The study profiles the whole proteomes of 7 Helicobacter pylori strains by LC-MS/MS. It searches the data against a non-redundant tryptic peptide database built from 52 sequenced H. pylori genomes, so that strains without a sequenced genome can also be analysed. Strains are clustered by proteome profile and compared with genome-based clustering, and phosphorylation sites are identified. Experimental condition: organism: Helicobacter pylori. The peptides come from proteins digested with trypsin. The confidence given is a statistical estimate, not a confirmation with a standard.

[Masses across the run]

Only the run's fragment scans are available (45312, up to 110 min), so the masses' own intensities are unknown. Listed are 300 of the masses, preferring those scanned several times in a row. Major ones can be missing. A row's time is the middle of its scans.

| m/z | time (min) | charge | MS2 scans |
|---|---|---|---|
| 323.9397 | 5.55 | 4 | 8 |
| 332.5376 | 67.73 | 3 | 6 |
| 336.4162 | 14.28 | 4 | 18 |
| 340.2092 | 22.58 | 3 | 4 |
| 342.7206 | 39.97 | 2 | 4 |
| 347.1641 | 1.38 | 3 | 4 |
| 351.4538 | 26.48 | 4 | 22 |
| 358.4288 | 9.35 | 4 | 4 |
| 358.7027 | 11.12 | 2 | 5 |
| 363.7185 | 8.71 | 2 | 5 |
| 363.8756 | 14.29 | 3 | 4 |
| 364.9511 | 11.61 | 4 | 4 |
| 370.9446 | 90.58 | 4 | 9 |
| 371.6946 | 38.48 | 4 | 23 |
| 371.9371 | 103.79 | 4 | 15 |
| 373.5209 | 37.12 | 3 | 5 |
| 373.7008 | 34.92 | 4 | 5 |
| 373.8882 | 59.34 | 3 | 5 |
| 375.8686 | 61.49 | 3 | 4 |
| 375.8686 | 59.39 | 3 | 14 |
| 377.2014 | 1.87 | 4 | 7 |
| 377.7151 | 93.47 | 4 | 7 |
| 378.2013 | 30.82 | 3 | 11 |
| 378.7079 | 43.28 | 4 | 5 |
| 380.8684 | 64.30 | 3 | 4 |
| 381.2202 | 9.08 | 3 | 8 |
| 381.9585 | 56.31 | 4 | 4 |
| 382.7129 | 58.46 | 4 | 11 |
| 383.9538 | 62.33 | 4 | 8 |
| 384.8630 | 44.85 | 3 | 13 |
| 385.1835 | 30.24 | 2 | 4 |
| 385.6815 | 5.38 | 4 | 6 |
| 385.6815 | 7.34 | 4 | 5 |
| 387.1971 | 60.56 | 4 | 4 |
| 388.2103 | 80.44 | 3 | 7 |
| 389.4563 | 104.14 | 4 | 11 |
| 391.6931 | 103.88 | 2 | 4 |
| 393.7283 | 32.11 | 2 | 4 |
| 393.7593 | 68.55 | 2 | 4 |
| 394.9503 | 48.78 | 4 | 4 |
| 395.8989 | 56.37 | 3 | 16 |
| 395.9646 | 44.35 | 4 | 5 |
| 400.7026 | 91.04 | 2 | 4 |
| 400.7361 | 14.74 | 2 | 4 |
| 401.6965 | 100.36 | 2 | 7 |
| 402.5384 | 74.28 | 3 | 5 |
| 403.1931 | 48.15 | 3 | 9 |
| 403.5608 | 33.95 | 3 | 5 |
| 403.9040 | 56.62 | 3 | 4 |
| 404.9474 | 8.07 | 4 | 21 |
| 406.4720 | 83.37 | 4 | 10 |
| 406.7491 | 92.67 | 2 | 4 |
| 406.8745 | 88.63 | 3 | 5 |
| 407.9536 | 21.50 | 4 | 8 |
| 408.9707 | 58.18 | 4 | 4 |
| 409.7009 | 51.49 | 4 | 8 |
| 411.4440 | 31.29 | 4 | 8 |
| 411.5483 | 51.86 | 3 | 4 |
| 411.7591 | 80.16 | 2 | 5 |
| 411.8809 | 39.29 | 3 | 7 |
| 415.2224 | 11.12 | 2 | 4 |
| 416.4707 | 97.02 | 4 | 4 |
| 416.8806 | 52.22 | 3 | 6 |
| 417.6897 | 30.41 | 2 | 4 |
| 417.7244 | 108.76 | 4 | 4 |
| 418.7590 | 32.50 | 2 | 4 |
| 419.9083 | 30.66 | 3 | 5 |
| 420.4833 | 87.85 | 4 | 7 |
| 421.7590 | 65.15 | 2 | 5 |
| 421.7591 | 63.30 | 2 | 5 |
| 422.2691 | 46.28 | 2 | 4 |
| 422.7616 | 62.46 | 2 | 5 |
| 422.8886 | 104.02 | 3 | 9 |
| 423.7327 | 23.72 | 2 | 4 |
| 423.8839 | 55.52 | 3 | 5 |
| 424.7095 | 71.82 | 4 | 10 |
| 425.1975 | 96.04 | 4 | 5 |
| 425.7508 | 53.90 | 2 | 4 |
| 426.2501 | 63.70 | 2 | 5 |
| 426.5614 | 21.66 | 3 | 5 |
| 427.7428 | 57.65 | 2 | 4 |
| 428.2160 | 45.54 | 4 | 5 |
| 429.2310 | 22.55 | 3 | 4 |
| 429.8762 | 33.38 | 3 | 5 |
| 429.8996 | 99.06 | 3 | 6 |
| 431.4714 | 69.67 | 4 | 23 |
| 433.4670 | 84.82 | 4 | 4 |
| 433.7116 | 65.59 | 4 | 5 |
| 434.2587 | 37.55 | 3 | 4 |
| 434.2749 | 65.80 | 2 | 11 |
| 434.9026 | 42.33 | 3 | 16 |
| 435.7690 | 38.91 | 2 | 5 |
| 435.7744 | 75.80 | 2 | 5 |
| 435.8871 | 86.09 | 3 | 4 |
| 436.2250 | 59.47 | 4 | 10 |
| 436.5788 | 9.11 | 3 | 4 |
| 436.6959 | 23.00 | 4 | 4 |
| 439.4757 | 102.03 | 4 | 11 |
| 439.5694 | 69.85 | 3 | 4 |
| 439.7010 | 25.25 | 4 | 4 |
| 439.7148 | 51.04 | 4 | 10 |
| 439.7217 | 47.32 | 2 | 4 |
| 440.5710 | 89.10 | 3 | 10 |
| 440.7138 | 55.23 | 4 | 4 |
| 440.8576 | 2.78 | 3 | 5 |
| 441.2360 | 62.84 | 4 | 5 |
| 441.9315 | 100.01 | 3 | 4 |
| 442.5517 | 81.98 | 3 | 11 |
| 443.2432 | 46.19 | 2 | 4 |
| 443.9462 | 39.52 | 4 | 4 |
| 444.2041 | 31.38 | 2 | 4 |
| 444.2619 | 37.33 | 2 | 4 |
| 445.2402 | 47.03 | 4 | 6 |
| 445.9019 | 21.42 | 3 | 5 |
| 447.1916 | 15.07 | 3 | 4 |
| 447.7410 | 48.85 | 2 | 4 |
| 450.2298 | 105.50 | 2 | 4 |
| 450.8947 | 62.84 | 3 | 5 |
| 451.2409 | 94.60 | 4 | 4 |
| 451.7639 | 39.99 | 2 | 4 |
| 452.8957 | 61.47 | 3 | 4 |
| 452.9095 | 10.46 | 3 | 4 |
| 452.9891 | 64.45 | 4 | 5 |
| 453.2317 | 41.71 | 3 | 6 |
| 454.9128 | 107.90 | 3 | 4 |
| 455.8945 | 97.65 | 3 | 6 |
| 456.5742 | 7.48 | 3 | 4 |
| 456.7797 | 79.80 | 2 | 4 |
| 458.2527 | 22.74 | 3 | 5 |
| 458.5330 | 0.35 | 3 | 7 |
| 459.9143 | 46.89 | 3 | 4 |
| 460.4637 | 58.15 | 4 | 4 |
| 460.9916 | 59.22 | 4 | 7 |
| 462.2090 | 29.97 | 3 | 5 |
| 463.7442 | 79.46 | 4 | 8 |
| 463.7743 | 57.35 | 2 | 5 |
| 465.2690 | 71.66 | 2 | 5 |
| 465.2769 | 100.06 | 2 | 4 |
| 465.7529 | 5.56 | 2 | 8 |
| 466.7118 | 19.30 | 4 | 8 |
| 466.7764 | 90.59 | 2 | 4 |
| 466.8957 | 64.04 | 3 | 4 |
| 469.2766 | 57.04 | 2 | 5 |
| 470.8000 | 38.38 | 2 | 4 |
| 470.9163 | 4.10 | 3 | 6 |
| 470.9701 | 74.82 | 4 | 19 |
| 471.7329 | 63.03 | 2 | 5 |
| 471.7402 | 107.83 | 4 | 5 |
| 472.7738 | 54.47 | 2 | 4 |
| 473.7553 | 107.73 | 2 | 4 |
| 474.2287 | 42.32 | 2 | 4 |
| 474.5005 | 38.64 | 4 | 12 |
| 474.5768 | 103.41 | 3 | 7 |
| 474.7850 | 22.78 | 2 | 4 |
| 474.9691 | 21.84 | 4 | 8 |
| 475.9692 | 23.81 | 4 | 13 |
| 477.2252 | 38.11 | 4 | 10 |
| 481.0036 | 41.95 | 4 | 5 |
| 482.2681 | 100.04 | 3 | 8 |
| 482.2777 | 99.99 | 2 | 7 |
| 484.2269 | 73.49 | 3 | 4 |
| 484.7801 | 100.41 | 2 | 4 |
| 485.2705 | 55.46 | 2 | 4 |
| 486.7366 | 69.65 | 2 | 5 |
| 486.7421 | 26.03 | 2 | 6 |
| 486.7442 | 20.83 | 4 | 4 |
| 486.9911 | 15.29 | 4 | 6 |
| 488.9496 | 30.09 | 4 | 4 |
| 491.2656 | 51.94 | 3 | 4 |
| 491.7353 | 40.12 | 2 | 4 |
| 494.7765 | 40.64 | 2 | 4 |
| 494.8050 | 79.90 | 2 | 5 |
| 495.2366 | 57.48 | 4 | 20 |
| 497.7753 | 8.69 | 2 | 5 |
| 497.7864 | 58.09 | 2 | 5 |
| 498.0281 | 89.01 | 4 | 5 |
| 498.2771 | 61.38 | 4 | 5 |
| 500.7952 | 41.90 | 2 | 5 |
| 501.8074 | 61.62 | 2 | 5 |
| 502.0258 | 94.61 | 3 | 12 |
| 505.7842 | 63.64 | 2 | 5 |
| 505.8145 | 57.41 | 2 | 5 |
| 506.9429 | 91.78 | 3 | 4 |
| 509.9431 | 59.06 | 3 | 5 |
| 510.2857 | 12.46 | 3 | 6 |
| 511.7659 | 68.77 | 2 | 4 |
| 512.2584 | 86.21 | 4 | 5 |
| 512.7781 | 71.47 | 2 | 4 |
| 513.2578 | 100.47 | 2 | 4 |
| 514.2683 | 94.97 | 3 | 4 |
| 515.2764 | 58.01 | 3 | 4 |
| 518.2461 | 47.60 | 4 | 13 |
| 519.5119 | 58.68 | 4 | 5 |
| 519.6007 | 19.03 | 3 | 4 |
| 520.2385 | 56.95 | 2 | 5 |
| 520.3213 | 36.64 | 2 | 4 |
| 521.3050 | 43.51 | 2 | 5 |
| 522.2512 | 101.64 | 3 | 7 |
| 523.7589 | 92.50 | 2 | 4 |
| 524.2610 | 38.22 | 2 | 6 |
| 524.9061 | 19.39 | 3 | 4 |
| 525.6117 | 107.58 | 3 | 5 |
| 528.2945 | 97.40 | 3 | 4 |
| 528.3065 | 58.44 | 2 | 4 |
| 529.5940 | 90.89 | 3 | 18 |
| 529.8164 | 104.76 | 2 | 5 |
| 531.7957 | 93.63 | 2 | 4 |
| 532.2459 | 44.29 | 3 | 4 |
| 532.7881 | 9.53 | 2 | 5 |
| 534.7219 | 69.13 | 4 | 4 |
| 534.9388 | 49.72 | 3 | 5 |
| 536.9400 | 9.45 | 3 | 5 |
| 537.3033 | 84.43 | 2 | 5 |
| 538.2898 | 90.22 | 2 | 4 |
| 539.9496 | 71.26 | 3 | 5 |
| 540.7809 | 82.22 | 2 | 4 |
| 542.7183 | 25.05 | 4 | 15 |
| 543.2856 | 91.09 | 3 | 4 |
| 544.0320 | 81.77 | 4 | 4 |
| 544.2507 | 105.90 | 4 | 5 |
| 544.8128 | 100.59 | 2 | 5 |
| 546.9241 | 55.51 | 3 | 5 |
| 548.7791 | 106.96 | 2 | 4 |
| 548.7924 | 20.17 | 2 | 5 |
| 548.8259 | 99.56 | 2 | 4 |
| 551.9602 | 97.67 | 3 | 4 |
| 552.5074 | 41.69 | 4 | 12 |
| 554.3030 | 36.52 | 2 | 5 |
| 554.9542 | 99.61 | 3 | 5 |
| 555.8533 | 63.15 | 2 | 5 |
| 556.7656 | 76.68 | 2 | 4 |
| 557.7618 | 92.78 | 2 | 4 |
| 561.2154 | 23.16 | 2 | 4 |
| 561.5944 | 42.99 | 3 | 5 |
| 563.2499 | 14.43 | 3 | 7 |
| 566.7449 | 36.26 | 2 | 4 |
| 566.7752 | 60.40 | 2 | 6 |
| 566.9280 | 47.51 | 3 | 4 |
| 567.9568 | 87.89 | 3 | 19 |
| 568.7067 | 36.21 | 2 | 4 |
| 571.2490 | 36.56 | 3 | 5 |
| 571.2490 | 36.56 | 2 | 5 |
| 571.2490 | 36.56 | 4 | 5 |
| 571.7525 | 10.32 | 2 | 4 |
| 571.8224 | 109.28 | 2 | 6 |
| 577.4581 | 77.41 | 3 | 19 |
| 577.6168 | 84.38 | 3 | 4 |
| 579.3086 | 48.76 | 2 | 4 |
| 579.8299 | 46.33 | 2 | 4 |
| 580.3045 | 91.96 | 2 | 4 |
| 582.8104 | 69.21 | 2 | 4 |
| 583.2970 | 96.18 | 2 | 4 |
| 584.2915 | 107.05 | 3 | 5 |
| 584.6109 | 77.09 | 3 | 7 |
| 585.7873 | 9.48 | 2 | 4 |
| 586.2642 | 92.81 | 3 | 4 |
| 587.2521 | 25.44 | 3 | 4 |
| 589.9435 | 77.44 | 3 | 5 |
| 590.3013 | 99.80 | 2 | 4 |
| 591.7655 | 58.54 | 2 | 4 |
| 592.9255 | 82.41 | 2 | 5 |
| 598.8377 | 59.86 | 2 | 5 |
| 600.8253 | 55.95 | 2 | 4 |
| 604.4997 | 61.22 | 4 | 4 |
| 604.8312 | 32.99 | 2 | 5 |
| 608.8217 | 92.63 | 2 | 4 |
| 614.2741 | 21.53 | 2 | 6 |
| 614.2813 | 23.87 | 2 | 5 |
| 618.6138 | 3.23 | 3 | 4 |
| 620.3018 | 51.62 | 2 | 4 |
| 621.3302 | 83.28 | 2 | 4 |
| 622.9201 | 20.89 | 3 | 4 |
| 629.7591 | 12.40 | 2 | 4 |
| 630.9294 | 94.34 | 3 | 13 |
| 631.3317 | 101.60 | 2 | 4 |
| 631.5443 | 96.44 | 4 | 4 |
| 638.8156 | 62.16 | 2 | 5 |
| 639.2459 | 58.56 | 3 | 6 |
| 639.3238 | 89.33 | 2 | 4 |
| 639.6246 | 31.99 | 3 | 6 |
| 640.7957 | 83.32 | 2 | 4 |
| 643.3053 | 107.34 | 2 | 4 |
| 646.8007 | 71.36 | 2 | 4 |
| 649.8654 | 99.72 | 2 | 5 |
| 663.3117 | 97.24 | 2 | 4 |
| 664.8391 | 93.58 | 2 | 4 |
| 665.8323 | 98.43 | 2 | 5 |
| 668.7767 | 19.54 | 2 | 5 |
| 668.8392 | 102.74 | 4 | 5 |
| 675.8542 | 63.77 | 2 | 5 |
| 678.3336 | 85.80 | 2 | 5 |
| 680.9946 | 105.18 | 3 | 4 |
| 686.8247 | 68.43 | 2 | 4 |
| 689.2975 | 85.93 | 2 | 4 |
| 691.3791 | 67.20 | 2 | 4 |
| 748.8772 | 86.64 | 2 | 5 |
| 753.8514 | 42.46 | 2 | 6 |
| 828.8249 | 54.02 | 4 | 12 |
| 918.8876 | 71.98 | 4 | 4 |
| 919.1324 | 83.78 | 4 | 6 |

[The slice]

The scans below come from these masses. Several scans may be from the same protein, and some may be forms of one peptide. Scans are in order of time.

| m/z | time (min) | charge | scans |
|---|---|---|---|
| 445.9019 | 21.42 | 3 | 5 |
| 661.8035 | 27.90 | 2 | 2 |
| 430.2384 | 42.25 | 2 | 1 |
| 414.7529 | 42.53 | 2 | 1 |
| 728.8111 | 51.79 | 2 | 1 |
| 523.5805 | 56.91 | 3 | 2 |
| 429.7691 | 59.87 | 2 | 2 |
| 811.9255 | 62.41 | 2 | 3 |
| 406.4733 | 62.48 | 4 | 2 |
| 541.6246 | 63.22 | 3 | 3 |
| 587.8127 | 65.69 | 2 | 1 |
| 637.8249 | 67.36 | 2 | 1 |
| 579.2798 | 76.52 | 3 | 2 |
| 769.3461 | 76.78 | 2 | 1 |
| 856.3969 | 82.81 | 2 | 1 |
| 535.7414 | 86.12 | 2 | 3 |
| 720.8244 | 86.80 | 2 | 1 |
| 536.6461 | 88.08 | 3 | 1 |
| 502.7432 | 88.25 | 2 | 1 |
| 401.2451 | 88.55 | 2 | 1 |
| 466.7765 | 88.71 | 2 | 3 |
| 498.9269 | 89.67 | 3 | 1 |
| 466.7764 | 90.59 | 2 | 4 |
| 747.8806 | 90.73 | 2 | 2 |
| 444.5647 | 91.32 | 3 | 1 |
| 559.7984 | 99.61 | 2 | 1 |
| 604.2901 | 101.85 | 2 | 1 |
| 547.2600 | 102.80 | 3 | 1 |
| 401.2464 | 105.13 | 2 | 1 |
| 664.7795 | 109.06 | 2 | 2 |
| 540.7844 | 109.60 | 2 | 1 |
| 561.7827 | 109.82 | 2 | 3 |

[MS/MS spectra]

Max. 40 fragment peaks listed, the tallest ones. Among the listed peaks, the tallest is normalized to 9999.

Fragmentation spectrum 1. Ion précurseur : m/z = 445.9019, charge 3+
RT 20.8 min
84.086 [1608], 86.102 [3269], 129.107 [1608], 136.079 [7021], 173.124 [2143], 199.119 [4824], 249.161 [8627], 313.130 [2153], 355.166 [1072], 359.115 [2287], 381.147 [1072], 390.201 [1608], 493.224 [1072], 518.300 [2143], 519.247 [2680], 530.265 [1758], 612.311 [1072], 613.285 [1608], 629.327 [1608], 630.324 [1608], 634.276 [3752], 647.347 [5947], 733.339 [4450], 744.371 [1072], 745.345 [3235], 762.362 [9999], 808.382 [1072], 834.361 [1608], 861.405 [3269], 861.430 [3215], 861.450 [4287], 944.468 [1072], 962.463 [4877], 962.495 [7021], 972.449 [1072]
Labelled peaks:
762.362,y6
249.161,a2
962.495,y8
647.347,y5
861.450,y7
745.345,y6-NH3
359.115,int(DEN)
518.300,y4
530.265,y9++
629.327,y5-H2O
630.324,y5-NH3
744.371,y6-H2O
944.468,y8-H2O
Sequence: IYPTVDENTRK
Posterior probability: 99%
Could also be: -

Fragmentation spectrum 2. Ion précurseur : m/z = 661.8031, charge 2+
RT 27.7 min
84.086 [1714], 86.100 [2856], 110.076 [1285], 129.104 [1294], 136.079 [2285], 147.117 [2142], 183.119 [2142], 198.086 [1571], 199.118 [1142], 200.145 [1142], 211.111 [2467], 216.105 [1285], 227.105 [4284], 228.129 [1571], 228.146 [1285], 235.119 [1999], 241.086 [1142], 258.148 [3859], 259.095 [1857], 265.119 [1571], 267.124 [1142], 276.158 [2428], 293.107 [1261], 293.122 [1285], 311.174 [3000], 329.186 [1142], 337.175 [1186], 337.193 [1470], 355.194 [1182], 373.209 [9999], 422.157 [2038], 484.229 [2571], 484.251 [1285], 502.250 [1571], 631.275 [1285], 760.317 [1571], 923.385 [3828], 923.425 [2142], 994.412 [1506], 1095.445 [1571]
Labelled peaks:
373.209,y3
258.148,y2-H2O
923.385,y7
211.111,b2-NH3
276.158,y2
422.157,int(YEE)
502.250,y4
355.194,y3-H2O
Sequence: LNATYEEEPEK
Posterior probability: 90%
Could also be: -

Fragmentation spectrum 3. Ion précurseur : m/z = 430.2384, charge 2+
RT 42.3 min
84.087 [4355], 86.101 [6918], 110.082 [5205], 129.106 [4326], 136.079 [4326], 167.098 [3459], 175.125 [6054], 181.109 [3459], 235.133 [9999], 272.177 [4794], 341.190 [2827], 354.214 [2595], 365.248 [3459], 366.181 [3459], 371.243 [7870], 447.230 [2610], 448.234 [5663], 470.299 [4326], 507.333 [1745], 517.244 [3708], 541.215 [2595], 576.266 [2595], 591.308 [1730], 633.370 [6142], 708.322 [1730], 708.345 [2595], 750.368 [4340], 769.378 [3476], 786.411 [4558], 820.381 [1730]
Labelled peaks:
371.243,y3
633.370,y5
272.177,y2
470.299,y4
354.214,y3-NH3
Sequence: EPYVVPR
Posterior probability: 98%
Could also be: -

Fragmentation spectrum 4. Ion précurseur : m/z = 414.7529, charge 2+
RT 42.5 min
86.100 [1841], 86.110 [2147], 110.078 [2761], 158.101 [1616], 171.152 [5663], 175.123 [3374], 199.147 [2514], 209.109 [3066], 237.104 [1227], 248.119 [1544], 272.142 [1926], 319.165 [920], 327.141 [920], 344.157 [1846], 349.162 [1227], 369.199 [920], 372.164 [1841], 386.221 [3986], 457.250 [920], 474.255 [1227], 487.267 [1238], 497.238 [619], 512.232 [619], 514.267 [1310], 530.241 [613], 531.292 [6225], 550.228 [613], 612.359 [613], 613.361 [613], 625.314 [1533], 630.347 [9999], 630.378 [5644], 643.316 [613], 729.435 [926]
Labelled peaks:
630.347,y6
531.292,y5
171.152,a2
199.147,b2
344.157,y3-NH3
514.267,y5-NH3
729.435,y7
Sequence: VVVGIGER
Posterior probability: 90%
Could also be: -

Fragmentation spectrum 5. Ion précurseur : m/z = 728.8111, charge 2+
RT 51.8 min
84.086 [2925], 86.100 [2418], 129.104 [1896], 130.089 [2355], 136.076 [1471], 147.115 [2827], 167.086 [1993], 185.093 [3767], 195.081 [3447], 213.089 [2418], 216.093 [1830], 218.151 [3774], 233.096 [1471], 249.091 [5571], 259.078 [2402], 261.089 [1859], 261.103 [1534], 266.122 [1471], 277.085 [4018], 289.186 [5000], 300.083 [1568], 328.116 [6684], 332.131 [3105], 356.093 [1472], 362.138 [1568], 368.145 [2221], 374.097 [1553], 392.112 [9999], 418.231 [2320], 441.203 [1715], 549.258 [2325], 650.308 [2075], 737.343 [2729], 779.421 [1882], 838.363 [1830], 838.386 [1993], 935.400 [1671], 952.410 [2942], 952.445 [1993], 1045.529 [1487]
Labelled peaks:
392.112,b3
328.116,b3-CH4SO
249.091,a2
289.186,y3
277.085,b2
218.151,y2
147.115,y1
737.343,y7
213.089,b2-CH4SO
259.078,b2-H2O
418.231,y4
650.308,y6
838.386,y8
952.445,y9
261.089,int(ME)
935.400,y9-NH3
362.138,int(TME)
374.097,b3-H2O
233.096,int(TM)
Sequence: M(ox)EDLNTSTMEAAK
Posterior probability: 99%
Could also be: -

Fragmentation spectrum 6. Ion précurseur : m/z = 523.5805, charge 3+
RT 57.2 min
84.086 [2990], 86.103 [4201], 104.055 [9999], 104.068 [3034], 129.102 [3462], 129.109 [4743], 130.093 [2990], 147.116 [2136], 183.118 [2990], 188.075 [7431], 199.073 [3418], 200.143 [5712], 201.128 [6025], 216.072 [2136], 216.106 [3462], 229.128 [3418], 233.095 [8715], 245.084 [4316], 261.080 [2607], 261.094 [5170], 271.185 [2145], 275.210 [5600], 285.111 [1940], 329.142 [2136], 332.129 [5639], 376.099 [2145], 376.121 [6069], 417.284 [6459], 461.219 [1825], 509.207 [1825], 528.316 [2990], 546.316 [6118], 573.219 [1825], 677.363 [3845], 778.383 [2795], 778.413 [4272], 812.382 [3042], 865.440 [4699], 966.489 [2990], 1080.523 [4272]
Labelled peaks:
104.055,M immonium
233.095,a2
417.284,y4
546.316,y5
376.121,b3
332.129,int(MEA)
275.210,y2
261.094,b2
865.440,y8
778.413,y7
1080.523,y10
677.363,y6
129.102,y1-H2O
528.316,y5-H2O
966.489,y9
Sequence: MEDLNTSTMEAAKK
Posterior probability: 99%
Could also be: -

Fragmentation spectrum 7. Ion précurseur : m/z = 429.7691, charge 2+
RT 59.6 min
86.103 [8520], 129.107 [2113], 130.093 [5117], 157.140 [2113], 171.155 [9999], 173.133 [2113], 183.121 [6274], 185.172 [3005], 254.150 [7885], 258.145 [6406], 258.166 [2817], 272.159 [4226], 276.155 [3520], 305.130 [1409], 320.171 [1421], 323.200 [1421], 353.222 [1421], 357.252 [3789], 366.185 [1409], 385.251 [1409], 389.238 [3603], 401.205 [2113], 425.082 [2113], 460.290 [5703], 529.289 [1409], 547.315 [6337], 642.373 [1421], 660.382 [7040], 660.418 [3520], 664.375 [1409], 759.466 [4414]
Labelled peaks:
254.150,int(ISA-H2O)
660.382,y6
258.145,y2-H2O
547.315,y5
759.466,y7
272.159,int(ISA)
389.238,y3
276.155,y2
401.205,int(SAIE)
642.373,y6-H2O
529.289,y5-H2O
Sequence: VVISAIEK
Posterior probability: 99%
Could also be: -

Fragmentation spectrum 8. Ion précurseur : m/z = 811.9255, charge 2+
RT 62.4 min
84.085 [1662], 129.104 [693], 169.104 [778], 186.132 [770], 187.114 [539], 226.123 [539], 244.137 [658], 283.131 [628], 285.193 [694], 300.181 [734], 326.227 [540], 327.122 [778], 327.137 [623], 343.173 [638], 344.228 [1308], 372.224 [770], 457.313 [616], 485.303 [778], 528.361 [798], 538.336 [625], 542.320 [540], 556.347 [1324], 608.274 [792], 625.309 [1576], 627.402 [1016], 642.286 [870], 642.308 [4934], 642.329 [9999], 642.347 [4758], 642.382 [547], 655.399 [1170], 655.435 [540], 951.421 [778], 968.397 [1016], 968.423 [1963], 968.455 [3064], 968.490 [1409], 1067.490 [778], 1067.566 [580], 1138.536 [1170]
Labelled peaks:
642.329,y6
968.455,y9
625.309,y6-NH3
556.347,b6
344.228,a4
485.303,b5
951.421,y9-NH3
372.224,b4
343.173,y3-NH3
538.336,b6-H2O
457.313,a5
Sequence: KGSVIAVPNDPANQGR
Posterior probability: 90%
Could also be: -

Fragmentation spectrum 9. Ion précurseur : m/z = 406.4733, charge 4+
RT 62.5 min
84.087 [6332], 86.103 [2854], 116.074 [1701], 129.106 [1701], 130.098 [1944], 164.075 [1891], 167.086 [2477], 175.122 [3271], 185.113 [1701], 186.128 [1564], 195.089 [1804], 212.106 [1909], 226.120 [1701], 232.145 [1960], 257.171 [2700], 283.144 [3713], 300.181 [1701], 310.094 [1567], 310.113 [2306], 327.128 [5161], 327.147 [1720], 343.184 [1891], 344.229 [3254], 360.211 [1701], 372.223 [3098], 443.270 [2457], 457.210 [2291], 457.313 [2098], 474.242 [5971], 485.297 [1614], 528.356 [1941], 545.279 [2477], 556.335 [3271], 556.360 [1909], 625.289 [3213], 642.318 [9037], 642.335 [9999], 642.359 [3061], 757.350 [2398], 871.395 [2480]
The same neutral mass as scan 8, in a different charge state and at about the same time. Recurring here: that scan's b4, b6 and y6.
Labelled peaks:
642.335,y6
474.242,y4
327.128,int(PND)
175.122,y1
556.335,b6
344.229,a4
372.223,b4
871.395,y8
545.279,y5
757.350,y7
457.210,y4-NH3
232.145,y2
Sequence: KGSVIAVPNDPANQGR
Posterior probability: 99%
Could also be: -

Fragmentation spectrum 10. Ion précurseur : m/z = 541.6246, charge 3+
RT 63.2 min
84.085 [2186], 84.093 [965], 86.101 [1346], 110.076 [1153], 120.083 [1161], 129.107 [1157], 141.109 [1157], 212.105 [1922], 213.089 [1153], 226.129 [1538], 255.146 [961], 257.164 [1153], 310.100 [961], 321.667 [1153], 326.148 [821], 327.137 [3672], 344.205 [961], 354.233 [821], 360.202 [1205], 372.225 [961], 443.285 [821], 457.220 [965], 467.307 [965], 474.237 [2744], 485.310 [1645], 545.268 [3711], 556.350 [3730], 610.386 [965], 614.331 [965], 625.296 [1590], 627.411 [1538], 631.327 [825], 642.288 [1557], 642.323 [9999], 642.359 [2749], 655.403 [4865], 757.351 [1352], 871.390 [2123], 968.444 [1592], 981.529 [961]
The same neutral mass as scan 9, in a different charge state. Recurring here: that scan's b4, y4, y5, y6, y7 and y8.
Labelled peaks:
642.323,y6
655.403,b7
556.350,b6
545.268,y5
474.237,y4
871.390,y8
485.310,b5
968.444,y9
625.296,y6-NH3
627.411,a7
757.351,y7
360.202,y3
321.667,y6++
457.220,y4-NH3
255.146,b3-H2O
372.225,b4
981.529,b10
Sequence: KGSVIAVPNDPANQGR
Posterior probability: 99%
Could also be: -

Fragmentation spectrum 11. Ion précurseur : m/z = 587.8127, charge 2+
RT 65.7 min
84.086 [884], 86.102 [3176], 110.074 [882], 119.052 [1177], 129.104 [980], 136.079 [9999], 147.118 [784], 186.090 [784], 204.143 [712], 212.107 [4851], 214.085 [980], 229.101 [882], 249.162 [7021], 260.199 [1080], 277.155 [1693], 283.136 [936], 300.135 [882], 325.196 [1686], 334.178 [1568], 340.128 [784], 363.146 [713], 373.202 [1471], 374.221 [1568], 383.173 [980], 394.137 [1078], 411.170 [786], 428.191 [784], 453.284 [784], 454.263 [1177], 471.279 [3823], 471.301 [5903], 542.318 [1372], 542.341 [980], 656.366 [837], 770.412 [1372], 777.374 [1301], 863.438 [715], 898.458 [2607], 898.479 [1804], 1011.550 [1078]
Labelled peaks:
249.162,a2
471.301,y4
898.479,y9
277.155,b2
334.178,b3
770.412,y7
454.263,y4-NH3
260.199,y2
1011.550,y10
129.104,y1-H2O
656.366,y6
453.284,y4-H2O
Sequence: YLGANNAPNLK
Posterior probability: 99%
Could also be: -

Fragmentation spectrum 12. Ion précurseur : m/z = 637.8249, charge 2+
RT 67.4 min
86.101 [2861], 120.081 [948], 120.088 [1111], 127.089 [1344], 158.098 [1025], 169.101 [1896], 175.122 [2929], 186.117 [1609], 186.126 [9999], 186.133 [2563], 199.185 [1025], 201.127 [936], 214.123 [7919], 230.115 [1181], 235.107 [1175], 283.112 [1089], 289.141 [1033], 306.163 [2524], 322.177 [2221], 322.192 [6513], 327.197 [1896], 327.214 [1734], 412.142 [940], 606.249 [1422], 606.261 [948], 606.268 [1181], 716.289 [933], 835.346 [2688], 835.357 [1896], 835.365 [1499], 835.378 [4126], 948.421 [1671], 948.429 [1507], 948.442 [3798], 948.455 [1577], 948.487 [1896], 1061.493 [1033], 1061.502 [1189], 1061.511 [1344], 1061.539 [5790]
Labelled peaks:
186.126,a2
1061.539,y9
835.378,y7
175.122,y1
306.163,y2
327.197,b3
948.455,y8
606.268,y5
Sequence: NVIITQGNEMR
Posterior probability: 99%
Could also be: -

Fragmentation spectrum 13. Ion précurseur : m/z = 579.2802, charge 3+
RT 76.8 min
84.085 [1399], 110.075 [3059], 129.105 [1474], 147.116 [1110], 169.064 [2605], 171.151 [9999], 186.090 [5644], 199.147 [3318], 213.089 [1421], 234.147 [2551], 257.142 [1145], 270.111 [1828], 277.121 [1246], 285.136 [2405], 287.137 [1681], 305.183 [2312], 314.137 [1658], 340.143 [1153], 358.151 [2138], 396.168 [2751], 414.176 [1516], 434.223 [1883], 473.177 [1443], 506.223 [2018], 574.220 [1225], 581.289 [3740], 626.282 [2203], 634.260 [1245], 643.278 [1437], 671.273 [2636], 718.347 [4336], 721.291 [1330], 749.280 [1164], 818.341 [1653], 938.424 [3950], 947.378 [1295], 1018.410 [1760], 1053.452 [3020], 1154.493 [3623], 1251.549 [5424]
Labelled peaks:
171.151,a2
1251.549,y11
718.347,y6
938.424,y8
581.289,y5
1154.493,y10
199.147,b2
1053.452,y9
671.273,int(PTDGYH)
234.147,y2
305.183,y3
626.282,y11++
358.151,int(GYH)
434.223,y4
414.176,int(HFE)
473.177,int(DGYH)
Sequence: VVGQTPTDGYHFEASK
Posterior probability: 99%
Could also be: -

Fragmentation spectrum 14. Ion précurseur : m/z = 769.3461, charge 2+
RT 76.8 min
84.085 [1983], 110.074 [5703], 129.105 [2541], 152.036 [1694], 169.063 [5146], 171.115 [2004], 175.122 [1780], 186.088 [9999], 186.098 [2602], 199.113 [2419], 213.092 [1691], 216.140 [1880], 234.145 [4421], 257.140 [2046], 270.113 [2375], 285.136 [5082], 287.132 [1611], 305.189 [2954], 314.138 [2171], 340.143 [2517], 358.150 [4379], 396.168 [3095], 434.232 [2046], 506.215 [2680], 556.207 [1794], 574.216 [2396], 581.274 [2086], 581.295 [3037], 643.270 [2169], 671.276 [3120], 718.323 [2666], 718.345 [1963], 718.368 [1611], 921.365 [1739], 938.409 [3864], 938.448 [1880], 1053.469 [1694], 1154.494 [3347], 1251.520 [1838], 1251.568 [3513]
Relative to scan 13, this peptide measures about 198.14 Da lighter. The peaks in common include scan 13's y2, y4, y5, y6, y9, y10 and y11.
Labelled peaks:
186.088,b2
169.063,b2-NH3
234.145,y2
358.150,int(GYH)
1251.568,y11
1154.494,y10
671.276,int(PTDGYH)
581.295,y5
270.113,b3-NH3
314.138,int(PTD)
434.232,y4
718.345,y6
938.448,y8
1053.469,y9
287.132,b3
Sequence: GQTPTDGYHFEASK
Posterior probability: 99%
Could also be: -

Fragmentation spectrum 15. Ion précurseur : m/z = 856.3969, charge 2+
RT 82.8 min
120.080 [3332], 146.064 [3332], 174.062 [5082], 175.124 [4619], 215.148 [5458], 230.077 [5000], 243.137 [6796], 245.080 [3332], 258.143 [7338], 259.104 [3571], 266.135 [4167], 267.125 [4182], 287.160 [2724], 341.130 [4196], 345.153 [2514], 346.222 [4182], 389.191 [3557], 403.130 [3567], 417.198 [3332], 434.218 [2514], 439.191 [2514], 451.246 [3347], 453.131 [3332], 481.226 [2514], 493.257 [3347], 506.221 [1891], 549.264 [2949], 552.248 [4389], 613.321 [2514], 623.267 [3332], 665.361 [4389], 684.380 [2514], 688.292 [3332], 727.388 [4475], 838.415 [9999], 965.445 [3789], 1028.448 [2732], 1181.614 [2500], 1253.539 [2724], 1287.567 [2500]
Labelled peaks: none
Sequence: unknown

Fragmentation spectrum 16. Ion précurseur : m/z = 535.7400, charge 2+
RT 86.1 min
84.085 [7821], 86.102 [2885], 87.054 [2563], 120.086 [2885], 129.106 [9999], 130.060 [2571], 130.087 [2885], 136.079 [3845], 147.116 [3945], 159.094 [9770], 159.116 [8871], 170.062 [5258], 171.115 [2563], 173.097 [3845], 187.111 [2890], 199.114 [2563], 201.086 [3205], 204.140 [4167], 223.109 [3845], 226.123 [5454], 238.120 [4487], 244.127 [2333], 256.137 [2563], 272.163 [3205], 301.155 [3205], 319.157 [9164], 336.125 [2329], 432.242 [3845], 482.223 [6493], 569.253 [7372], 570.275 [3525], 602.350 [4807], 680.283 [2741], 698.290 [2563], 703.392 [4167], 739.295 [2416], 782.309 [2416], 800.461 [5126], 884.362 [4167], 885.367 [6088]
Labelled peaks:
159.094,W immonium
319.157,y3
159.116,a2
569.253,y5
482.223,y4
884.362,y7
301.155,y3-H2O
187.111,b2
130.087,y1-NH3
680.283,y6-H2O
698.290,y6
244.127,y2-H2O
Sequence: SVWESYGDK
Posterior probability: 99%
Could also be: -

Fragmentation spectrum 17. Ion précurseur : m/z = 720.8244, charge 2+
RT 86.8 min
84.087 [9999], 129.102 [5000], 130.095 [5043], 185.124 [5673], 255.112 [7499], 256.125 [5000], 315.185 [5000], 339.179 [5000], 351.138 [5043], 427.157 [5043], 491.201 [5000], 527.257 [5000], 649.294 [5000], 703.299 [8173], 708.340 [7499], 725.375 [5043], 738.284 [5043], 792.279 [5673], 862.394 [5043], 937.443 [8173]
Labelled peaks: none
Sequence: unassigned

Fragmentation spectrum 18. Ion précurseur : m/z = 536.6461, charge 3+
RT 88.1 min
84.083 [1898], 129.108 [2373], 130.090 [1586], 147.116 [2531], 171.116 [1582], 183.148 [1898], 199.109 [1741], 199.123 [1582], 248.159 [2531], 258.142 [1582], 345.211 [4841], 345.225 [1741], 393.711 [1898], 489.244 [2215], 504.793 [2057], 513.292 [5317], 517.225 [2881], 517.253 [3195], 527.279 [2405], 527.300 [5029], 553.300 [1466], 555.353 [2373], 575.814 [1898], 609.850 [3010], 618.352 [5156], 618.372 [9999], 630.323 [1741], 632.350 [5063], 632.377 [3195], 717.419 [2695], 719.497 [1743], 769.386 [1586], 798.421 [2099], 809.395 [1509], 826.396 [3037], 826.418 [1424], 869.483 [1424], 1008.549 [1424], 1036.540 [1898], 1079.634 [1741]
Labelled peaks:
632.350,b12++
527.300,b10++
345.211,y3
517.225,b5
717.419,y14-H2O++
248.159,y2
555.353,y5
393.711,b7++
575.814,b11++
1036.540,b10-NH3
630.323,b6
769.386,b7-NH3
826.418,b8-NH3
Sequence: RSGSEIRGPIPLPTK
Posterior probability: 90%
Could also be: -

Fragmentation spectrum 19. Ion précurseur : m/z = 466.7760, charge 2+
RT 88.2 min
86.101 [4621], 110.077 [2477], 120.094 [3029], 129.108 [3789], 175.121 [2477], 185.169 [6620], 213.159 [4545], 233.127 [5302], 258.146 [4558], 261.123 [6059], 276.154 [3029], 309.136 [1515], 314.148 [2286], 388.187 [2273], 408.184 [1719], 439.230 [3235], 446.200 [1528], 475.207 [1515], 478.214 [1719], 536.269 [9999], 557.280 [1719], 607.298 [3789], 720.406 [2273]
Labelled peaks:
536.269,y4
261.123,int(PY)
233.127,int(PY-CO)
258.146,y2-H2O
213.159,b2
276.154,y2
Sequence: VLLAPYEK
Posterior probability: 98%
Could also be: -

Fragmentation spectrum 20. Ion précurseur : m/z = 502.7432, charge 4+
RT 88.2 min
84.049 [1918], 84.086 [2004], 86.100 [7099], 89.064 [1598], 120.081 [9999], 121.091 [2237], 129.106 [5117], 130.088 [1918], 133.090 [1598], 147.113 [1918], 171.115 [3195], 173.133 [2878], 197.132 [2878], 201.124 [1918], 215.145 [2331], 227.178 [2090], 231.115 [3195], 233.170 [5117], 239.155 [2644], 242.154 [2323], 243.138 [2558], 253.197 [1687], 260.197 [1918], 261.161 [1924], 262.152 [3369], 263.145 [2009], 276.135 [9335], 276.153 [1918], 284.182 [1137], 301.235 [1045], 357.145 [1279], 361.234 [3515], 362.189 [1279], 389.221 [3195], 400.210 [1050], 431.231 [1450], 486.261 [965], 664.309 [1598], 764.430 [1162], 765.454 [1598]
Labelled peaks: none
Sequence: unknown

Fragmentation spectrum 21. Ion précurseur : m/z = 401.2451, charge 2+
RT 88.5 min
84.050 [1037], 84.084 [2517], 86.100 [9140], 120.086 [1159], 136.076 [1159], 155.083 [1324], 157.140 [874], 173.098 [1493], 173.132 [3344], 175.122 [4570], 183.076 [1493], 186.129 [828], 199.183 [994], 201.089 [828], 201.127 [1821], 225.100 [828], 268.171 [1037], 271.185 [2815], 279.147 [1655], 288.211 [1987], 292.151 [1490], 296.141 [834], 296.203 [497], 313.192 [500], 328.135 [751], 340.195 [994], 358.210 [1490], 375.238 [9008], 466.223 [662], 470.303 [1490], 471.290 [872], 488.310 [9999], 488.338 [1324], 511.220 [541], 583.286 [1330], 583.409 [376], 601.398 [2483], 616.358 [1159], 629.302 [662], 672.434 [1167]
Labelled peaks:
488.310,y4
375.238,y3
175.122,y1
601.398,y5
183.076,b2-H2O
358.210,y3-NH3
470.303,y4-H2O
672.434,y6
471.290,y4-NH3
201.089,b2
Sequence: EAIISIR
Posterior probability: 50%
Could also be: EAIISLR (confidence 50%)

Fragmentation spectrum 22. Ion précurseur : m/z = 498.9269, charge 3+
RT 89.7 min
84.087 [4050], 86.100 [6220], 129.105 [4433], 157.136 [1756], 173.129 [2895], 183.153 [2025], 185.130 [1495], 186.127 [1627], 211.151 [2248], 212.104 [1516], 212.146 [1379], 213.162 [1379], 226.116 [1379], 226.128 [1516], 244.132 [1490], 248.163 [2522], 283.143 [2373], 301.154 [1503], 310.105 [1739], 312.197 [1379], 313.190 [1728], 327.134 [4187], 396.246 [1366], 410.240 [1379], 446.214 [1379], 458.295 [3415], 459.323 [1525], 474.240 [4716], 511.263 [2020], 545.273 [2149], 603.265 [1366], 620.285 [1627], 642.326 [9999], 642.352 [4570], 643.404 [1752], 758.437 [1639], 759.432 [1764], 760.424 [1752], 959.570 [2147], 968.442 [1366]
Compared with scan 10, the neutral mass is about 128.09 Da lighter. The peaks in common include that scan's y4, y5, y6 and y9. Shifted by that mass: scan 10's b4 to 244.132 (b3 here).
Labelled peaks:
642.326,y6
474.240,y4
545.273,y5
244.132,b3
226.116,b3-H2O
410.240,b5-H2O
968.442,y9
Sequence: GSVIAVPNDPANQGR
Posterior probability: 90%
Could also be: -

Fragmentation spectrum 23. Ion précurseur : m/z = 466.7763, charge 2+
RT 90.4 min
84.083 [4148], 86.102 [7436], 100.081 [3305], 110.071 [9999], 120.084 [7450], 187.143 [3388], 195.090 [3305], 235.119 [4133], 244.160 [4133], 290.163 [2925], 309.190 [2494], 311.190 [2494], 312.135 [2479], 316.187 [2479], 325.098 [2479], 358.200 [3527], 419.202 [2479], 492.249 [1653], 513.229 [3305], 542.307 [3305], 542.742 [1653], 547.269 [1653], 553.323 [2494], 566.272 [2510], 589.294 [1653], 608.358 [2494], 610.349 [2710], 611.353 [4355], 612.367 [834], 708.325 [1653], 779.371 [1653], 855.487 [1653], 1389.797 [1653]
Labelled peaks: none
Sequence: none found

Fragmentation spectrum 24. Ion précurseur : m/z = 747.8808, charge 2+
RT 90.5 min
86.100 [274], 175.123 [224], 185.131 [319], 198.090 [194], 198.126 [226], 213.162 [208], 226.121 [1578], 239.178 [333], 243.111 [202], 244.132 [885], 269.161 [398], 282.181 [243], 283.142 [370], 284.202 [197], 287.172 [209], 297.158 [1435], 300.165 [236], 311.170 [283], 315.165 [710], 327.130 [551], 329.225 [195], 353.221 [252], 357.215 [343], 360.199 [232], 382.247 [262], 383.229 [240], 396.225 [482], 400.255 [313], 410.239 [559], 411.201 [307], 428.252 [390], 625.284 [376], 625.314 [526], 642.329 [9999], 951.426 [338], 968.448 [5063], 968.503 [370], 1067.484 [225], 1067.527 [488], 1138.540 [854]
The same neutral mass as scan 22, at another charge. The peaks in common include scan 22's b3, y6 and y9.
Labelled peaks:
642.329,y6
968.448,y9
226.121,b3-H2O
244.132,b3
1138.540,y11
410.239,b5-H2O
327.130,int(PND)
625.314,y6-NH3
1067.527,y10
428.252,b5
283.142,int(PAN)
357.215,b4
951.426,y9-NH3
185.131,int(IA)
400.255,a5
411.201,int(PANQ)
311.170,int(VPN)
360.199,y3
213.162,int(VI)
243.111,int(NQ)
Sequence: GSVIAVPNDPANQGR
Posterior probability: 90%
Could also be: -

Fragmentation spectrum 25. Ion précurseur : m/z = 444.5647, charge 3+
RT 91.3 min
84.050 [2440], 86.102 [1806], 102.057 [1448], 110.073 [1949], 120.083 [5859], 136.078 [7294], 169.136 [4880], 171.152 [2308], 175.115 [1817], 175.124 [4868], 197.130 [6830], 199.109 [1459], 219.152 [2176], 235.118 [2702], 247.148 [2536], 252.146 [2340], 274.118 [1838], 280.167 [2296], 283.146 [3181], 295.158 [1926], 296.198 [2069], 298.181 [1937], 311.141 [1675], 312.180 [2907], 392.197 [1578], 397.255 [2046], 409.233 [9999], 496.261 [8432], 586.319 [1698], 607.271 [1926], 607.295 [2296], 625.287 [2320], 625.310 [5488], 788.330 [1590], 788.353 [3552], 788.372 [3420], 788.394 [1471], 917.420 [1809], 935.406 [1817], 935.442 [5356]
Labelled peaks:
409.233,y3
496.261,y4
136.078,Y immonium
197.130,int(PV)
120.083,F immonium
625.310,y5
935.442,y7
169.136,int(PV-CO)
788.372,y6
283.146,int(FY-CO)
312.180,y2
247.148,int(VF)
280.167,b3-H2O
607.295,y5-H2O
219.152,int(VF-CO)
296.198,int(PVV)
110.073,H immonium
298.181,b3
295.158,y2-NH3
311.141,int(FY)
199.109,b2
102.057,E immonium
Sequence: TPVVFYESPHR
Posterior probability: 99%
Could also be: -

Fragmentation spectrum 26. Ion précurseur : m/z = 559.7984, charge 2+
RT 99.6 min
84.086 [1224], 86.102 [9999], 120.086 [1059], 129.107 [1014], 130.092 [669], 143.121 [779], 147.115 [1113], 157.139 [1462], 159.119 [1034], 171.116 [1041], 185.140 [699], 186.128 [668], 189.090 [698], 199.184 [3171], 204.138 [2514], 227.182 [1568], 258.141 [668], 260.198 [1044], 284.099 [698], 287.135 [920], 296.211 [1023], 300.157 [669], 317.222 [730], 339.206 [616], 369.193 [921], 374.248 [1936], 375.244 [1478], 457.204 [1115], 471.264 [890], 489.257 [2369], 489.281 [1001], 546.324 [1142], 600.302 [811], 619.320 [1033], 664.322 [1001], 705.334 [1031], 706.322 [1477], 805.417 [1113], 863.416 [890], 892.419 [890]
Labelled peaks:
546.324,y5
147.115,y1
260.198,y2
863.416,y8
Sequence: ALADMATGQIK
Posterior probability: 90%
Could also be: -

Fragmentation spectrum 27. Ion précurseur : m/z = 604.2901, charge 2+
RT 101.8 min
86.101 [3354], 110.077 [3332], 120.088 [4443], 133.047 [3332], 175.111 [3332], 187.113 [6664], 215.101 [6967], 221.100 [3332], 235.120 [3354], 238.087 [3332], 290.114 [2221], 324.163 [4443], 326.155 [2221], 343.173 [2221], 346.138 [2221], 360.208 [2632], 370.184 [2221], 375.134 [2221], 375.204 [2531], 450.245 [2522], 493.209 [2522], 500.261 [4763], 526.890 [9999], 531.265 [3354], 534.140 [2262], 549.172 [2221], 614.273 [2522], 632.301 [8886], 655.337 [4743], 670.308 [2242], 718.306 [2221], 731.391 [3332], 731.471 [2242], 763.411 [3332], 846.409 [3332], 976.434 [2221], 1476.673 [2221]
Labelled peaks:
632.301,y5
215.101,b2
531.265,y4
731.391,y6
846.409,y7
976.434,y8-NH3
Sequence: DVFDVTNQNR
Posterior probability: 99%
Could also be: -

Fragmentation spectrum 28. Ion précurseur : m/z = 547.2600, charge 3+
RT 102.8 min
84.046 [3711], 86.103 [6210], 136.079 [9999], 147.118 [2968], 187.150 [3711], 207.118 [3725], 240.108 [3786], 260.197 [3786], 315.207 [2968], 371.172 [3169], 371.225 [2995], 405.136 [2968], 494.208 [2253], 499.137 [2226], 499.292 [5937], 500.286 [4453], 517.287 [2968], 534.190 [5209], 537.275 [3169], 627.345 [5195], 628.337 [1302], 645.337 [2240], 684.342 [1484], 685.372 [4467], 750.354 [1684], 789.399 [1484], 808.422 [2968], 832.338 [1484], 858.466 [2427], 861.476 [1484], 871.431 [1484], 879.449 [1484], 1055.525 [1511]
Labelled peaks:
499.292,y4-H2O
534.190,b4
627.345,y5-H2O
260.197,y2
371.225,y3-H2O
405.136,b3
808.422,y6
832.338,b7
879.449,y7
628.337,y5-NH3
Sequence: M(ox)QEELNAYQQEIK
Posterior probability: 90%
Could also be: -

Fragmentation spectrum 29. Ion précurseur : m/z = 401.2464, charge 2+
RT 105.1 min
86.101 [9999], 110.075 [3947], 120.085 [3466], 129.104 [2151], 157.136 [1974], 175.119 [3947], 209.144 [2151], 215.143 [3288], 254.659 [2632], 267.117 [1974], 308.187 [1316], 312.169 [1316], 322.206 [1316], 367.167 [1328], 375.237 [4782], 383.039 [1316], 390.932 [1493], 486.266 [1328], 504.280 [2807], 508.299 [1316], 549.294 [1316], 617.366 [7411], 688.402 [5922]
Labelled peaks:
617.366,y5
688.402,y6
375.237,y3
175.119,y1
504.280,y4
157.136,a2
486.266,y4-H2O
Sequence: LALESLR
Posterior probability: 99%
Could also be: -

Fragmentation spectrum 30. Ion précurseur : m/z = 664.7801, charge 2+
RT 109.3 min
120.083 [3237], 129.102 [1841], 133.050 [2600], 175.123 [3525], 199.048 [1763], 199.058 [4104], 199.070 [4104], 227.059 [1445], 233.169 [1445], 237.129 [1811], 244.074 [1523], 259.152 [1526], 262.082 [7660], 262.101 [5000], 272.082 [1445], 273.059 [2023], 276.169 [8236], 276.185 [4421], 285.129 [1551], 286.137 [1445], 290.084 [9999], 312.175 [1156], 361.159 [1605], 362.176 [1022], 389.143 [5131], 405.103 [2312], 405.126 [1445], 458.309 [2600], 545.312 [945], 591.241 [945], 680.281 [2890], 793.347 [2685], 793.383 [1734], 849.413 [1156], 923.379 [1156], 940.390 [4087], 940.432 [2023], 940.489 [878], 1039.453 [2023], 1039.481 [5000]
Labelled peaks:
290.084,b2
276.169,y2
262.082,a2
389.143,b3
1039.481,y8
120.083,F immonium
793.347,y6
940.432,y7
361.159,a3
923.379,y7-NH3
Sequence: C(cam)EVFLC(cam)EDTR
Posterior probability: 90%
Could also be: -

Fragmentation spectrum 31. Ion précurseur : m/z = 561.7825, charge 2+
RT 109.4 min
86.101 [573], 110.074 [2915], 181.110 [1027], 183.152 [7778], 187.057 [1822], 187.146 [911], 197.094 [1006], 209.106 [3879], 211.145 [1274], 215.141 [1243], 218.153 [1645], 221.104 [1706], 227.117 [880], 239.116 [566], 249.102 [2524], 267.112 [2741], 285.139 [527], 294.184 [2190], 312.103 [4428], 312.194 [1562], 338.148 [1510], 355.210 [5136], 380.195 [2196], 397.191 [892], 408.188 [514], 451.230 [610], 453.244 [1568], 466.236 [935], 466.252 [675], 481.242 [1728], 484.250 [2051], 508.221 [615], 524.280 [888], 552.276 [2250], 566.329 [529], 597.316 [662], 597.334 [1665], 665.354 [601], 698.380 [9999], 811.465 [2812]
Labelled peaks: none
Sequence: no confident match

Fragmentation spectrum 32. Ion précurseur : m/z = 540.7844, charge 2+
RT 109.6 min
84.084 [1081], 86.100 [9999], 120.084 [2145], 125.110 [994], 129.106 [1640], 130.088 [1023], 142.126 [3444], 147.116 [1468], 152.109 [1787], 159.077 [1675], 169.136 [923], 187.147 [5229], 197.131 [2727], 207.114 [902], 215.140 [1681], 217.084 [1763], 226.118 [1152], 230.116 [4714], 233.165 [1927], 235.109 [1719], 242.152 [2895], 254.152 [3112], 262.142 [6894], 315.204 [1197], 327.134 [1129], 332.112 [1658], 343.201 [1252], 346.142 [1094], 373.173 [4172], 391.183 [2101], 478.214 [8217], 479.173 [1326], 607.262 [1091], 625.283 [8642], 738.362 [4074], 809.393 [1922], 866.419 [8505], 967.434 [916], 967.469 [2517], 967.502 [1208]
Labelled peaks:
625.283,y5
866.419,y8
478.214,y4
262.142,y2
187.147,a2
373.173,y3-H2O
738.362,y6
254.152,b3-H2O
242.152,int(GAL)
197.131,b2-H2O
967.469,y9
120.084,F immonium
391.183,y3
809.393,y7
217.084,int(SE)
235.109,int(FS)
215.140,b2
159.077,int(TG)
479.173,int(FSED)
343.201,b4
315.204,a4
607.262,y5-H2O
130.088,y1-NH3
207.114,int(FS-CO)
Sequence: LTGALFSEDK
Posterior probability: 99%
Could also be: -

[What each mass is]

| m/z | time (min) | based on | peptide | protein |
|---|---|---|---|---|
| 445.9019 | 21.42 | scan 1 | IYPTVDENTRK | Efflux transporter periplasmic adaptor subunit (A0A2A6T680) |
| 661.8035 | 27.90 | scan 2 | LNATYEEEPEK | a variant or close relative of Iron-sulfur cluster-binding protein (A0AB36S2P7) |
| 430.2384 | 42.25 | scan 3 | EPYVVPR | Extracellular solute-binding protein (A0AAW9KPS0) |
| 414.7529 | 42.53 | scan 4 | VVVGIGER | hypA |
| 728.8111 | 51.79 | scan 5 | M(ox)EDLNTSTMEAAK | rplK |
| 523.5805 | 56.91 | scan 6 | MEDLNTSTMEAAKK | rplK |
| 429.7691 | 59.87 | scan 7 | VVISAIEK | fliY |
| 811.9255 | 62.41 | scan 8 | KGSVIAVPNDPANQGR | Lipoprotein (A0AB37V165) |
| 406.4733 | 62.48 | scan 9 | KGSVIAVPNDPANQGR | Lipoprotein (A0AB37V165) |
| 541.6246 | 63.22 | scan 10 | KGSVIAVPNDPANQGR | Lipoprotein (A0AB37V165) |
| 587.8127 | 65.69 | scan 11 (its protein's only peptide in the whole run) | YLGANNAPNLK | Phosphoribosyltransferase (A0A1A9HC02) (rests on one peptide) |
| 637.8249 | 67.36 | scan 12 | NVIITQGNEMR | hypA |
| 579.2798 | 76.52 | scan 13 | VVGQTPTDGYHFEASK | fldA |
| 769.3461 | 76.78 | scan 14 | GQTPTDGYHFEASK | fldA |
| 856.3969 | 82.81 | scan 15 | unknown | - |
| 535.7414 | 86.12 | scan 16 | SVWESYGDK | tRNA threonylcarbamoyladenosine dehydratase (A0AAW8XEJ7) |
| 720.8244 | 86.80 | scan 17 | unknown | - |
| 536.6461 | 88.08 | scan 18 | RSGSEIRGPIPLPTK | rpsJ |
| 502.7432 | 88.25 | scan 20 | unknown | - |
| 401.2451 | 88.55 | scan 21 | EAIISIR (I or L uncertain) | pbp1 |
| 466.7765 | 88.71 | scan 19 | VLLAPYEK | Extracellular solute-binding protein (A0AAW9KPS0) |
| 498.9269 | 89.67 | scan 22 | GSVIAVPNDPANQGR | Lipoprotein (A0AB37V165) |
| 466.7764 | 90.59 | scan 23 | unknown | - |
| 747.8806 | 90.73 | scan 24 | GSVIAVPNDPANQGR | Lipoprotein (A0AB37V165) |
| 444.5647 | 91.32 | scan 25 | TPVVFYESPHR | rsmI |
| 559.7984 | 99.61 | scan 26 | ALADMATGQIK | fliE |
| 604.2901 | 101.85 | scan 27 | DVFDVTNQNR | tRNA threonylcarbamoyladenosine dehydratase (A0AAW8XEJ7) |
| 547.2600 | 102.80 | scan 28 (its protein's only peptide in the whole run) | M(ox)QEELNAYQQEIK | Uncharacterized protein (A0ABD7CCE2) (rests on one peptide) |
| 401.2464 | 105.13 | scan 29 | LALESLR | pbp1 |
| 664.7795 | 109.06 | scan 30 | C(cam)EVFLC(cam)EDTR | rsmI |
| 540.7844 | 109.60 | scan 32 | LTGALFSEDK | Lipoprotein (A0AB37V165) |
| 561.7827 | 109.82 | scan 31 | unknown | - |

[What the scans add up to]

- Scans 3 and 19: 2 peptides of Extracellular solute-binding protein (RGC63_05710, A0AAW9KPS0). These scans cover residues 364-371 and 380-386 of its 592 residues.
- Scans 4 and 12: 2 peptides of Hydrogenase/urease maturation factor HypA (hypA, P0A0U4). These scans cover residues 29-36 and 98-108 of its 117 residues.
- Scans 5 and 6: 2 peptides of Large ribosomal subunit protein uL11 (rplK, P66052). These scans cover residues 113-126 of its 141 residues.
- Scans 8, 9, 10, 22, 24 and 32: 3 peptides of Lipoprotein (EC547_01395, A0AB37V165). These scans cover residues 134-149 and 214-223 of its 271 residues.
- Scans 13 and 14: 2 peptides of Flavodoxin (fldA, Q9ZK53). These scans cover residues 112-127 of its 164 residues.
- Scans 16 and 27: 2 peptides of tRNA threonylcarbamoyladenosine dehydratase (RGC53_02725, A0AAW8XEJ7). These scans cover residues 57-66 and 155-163 of its 219 residues.
- Scans 21 and 29: 2 peptides of Penicillin binding protein (pbp1, A9ZLW4). These scans cover residues 143-149 and 295-301 of its 662 residues.
- Scans 25 and 30: 2 peptides of Ribosomal RNA small subunit methyltransferase I (rsmI, A0A4Y4UQF3). These scans cover residues 26-35 and 171-181 of its 287 residues.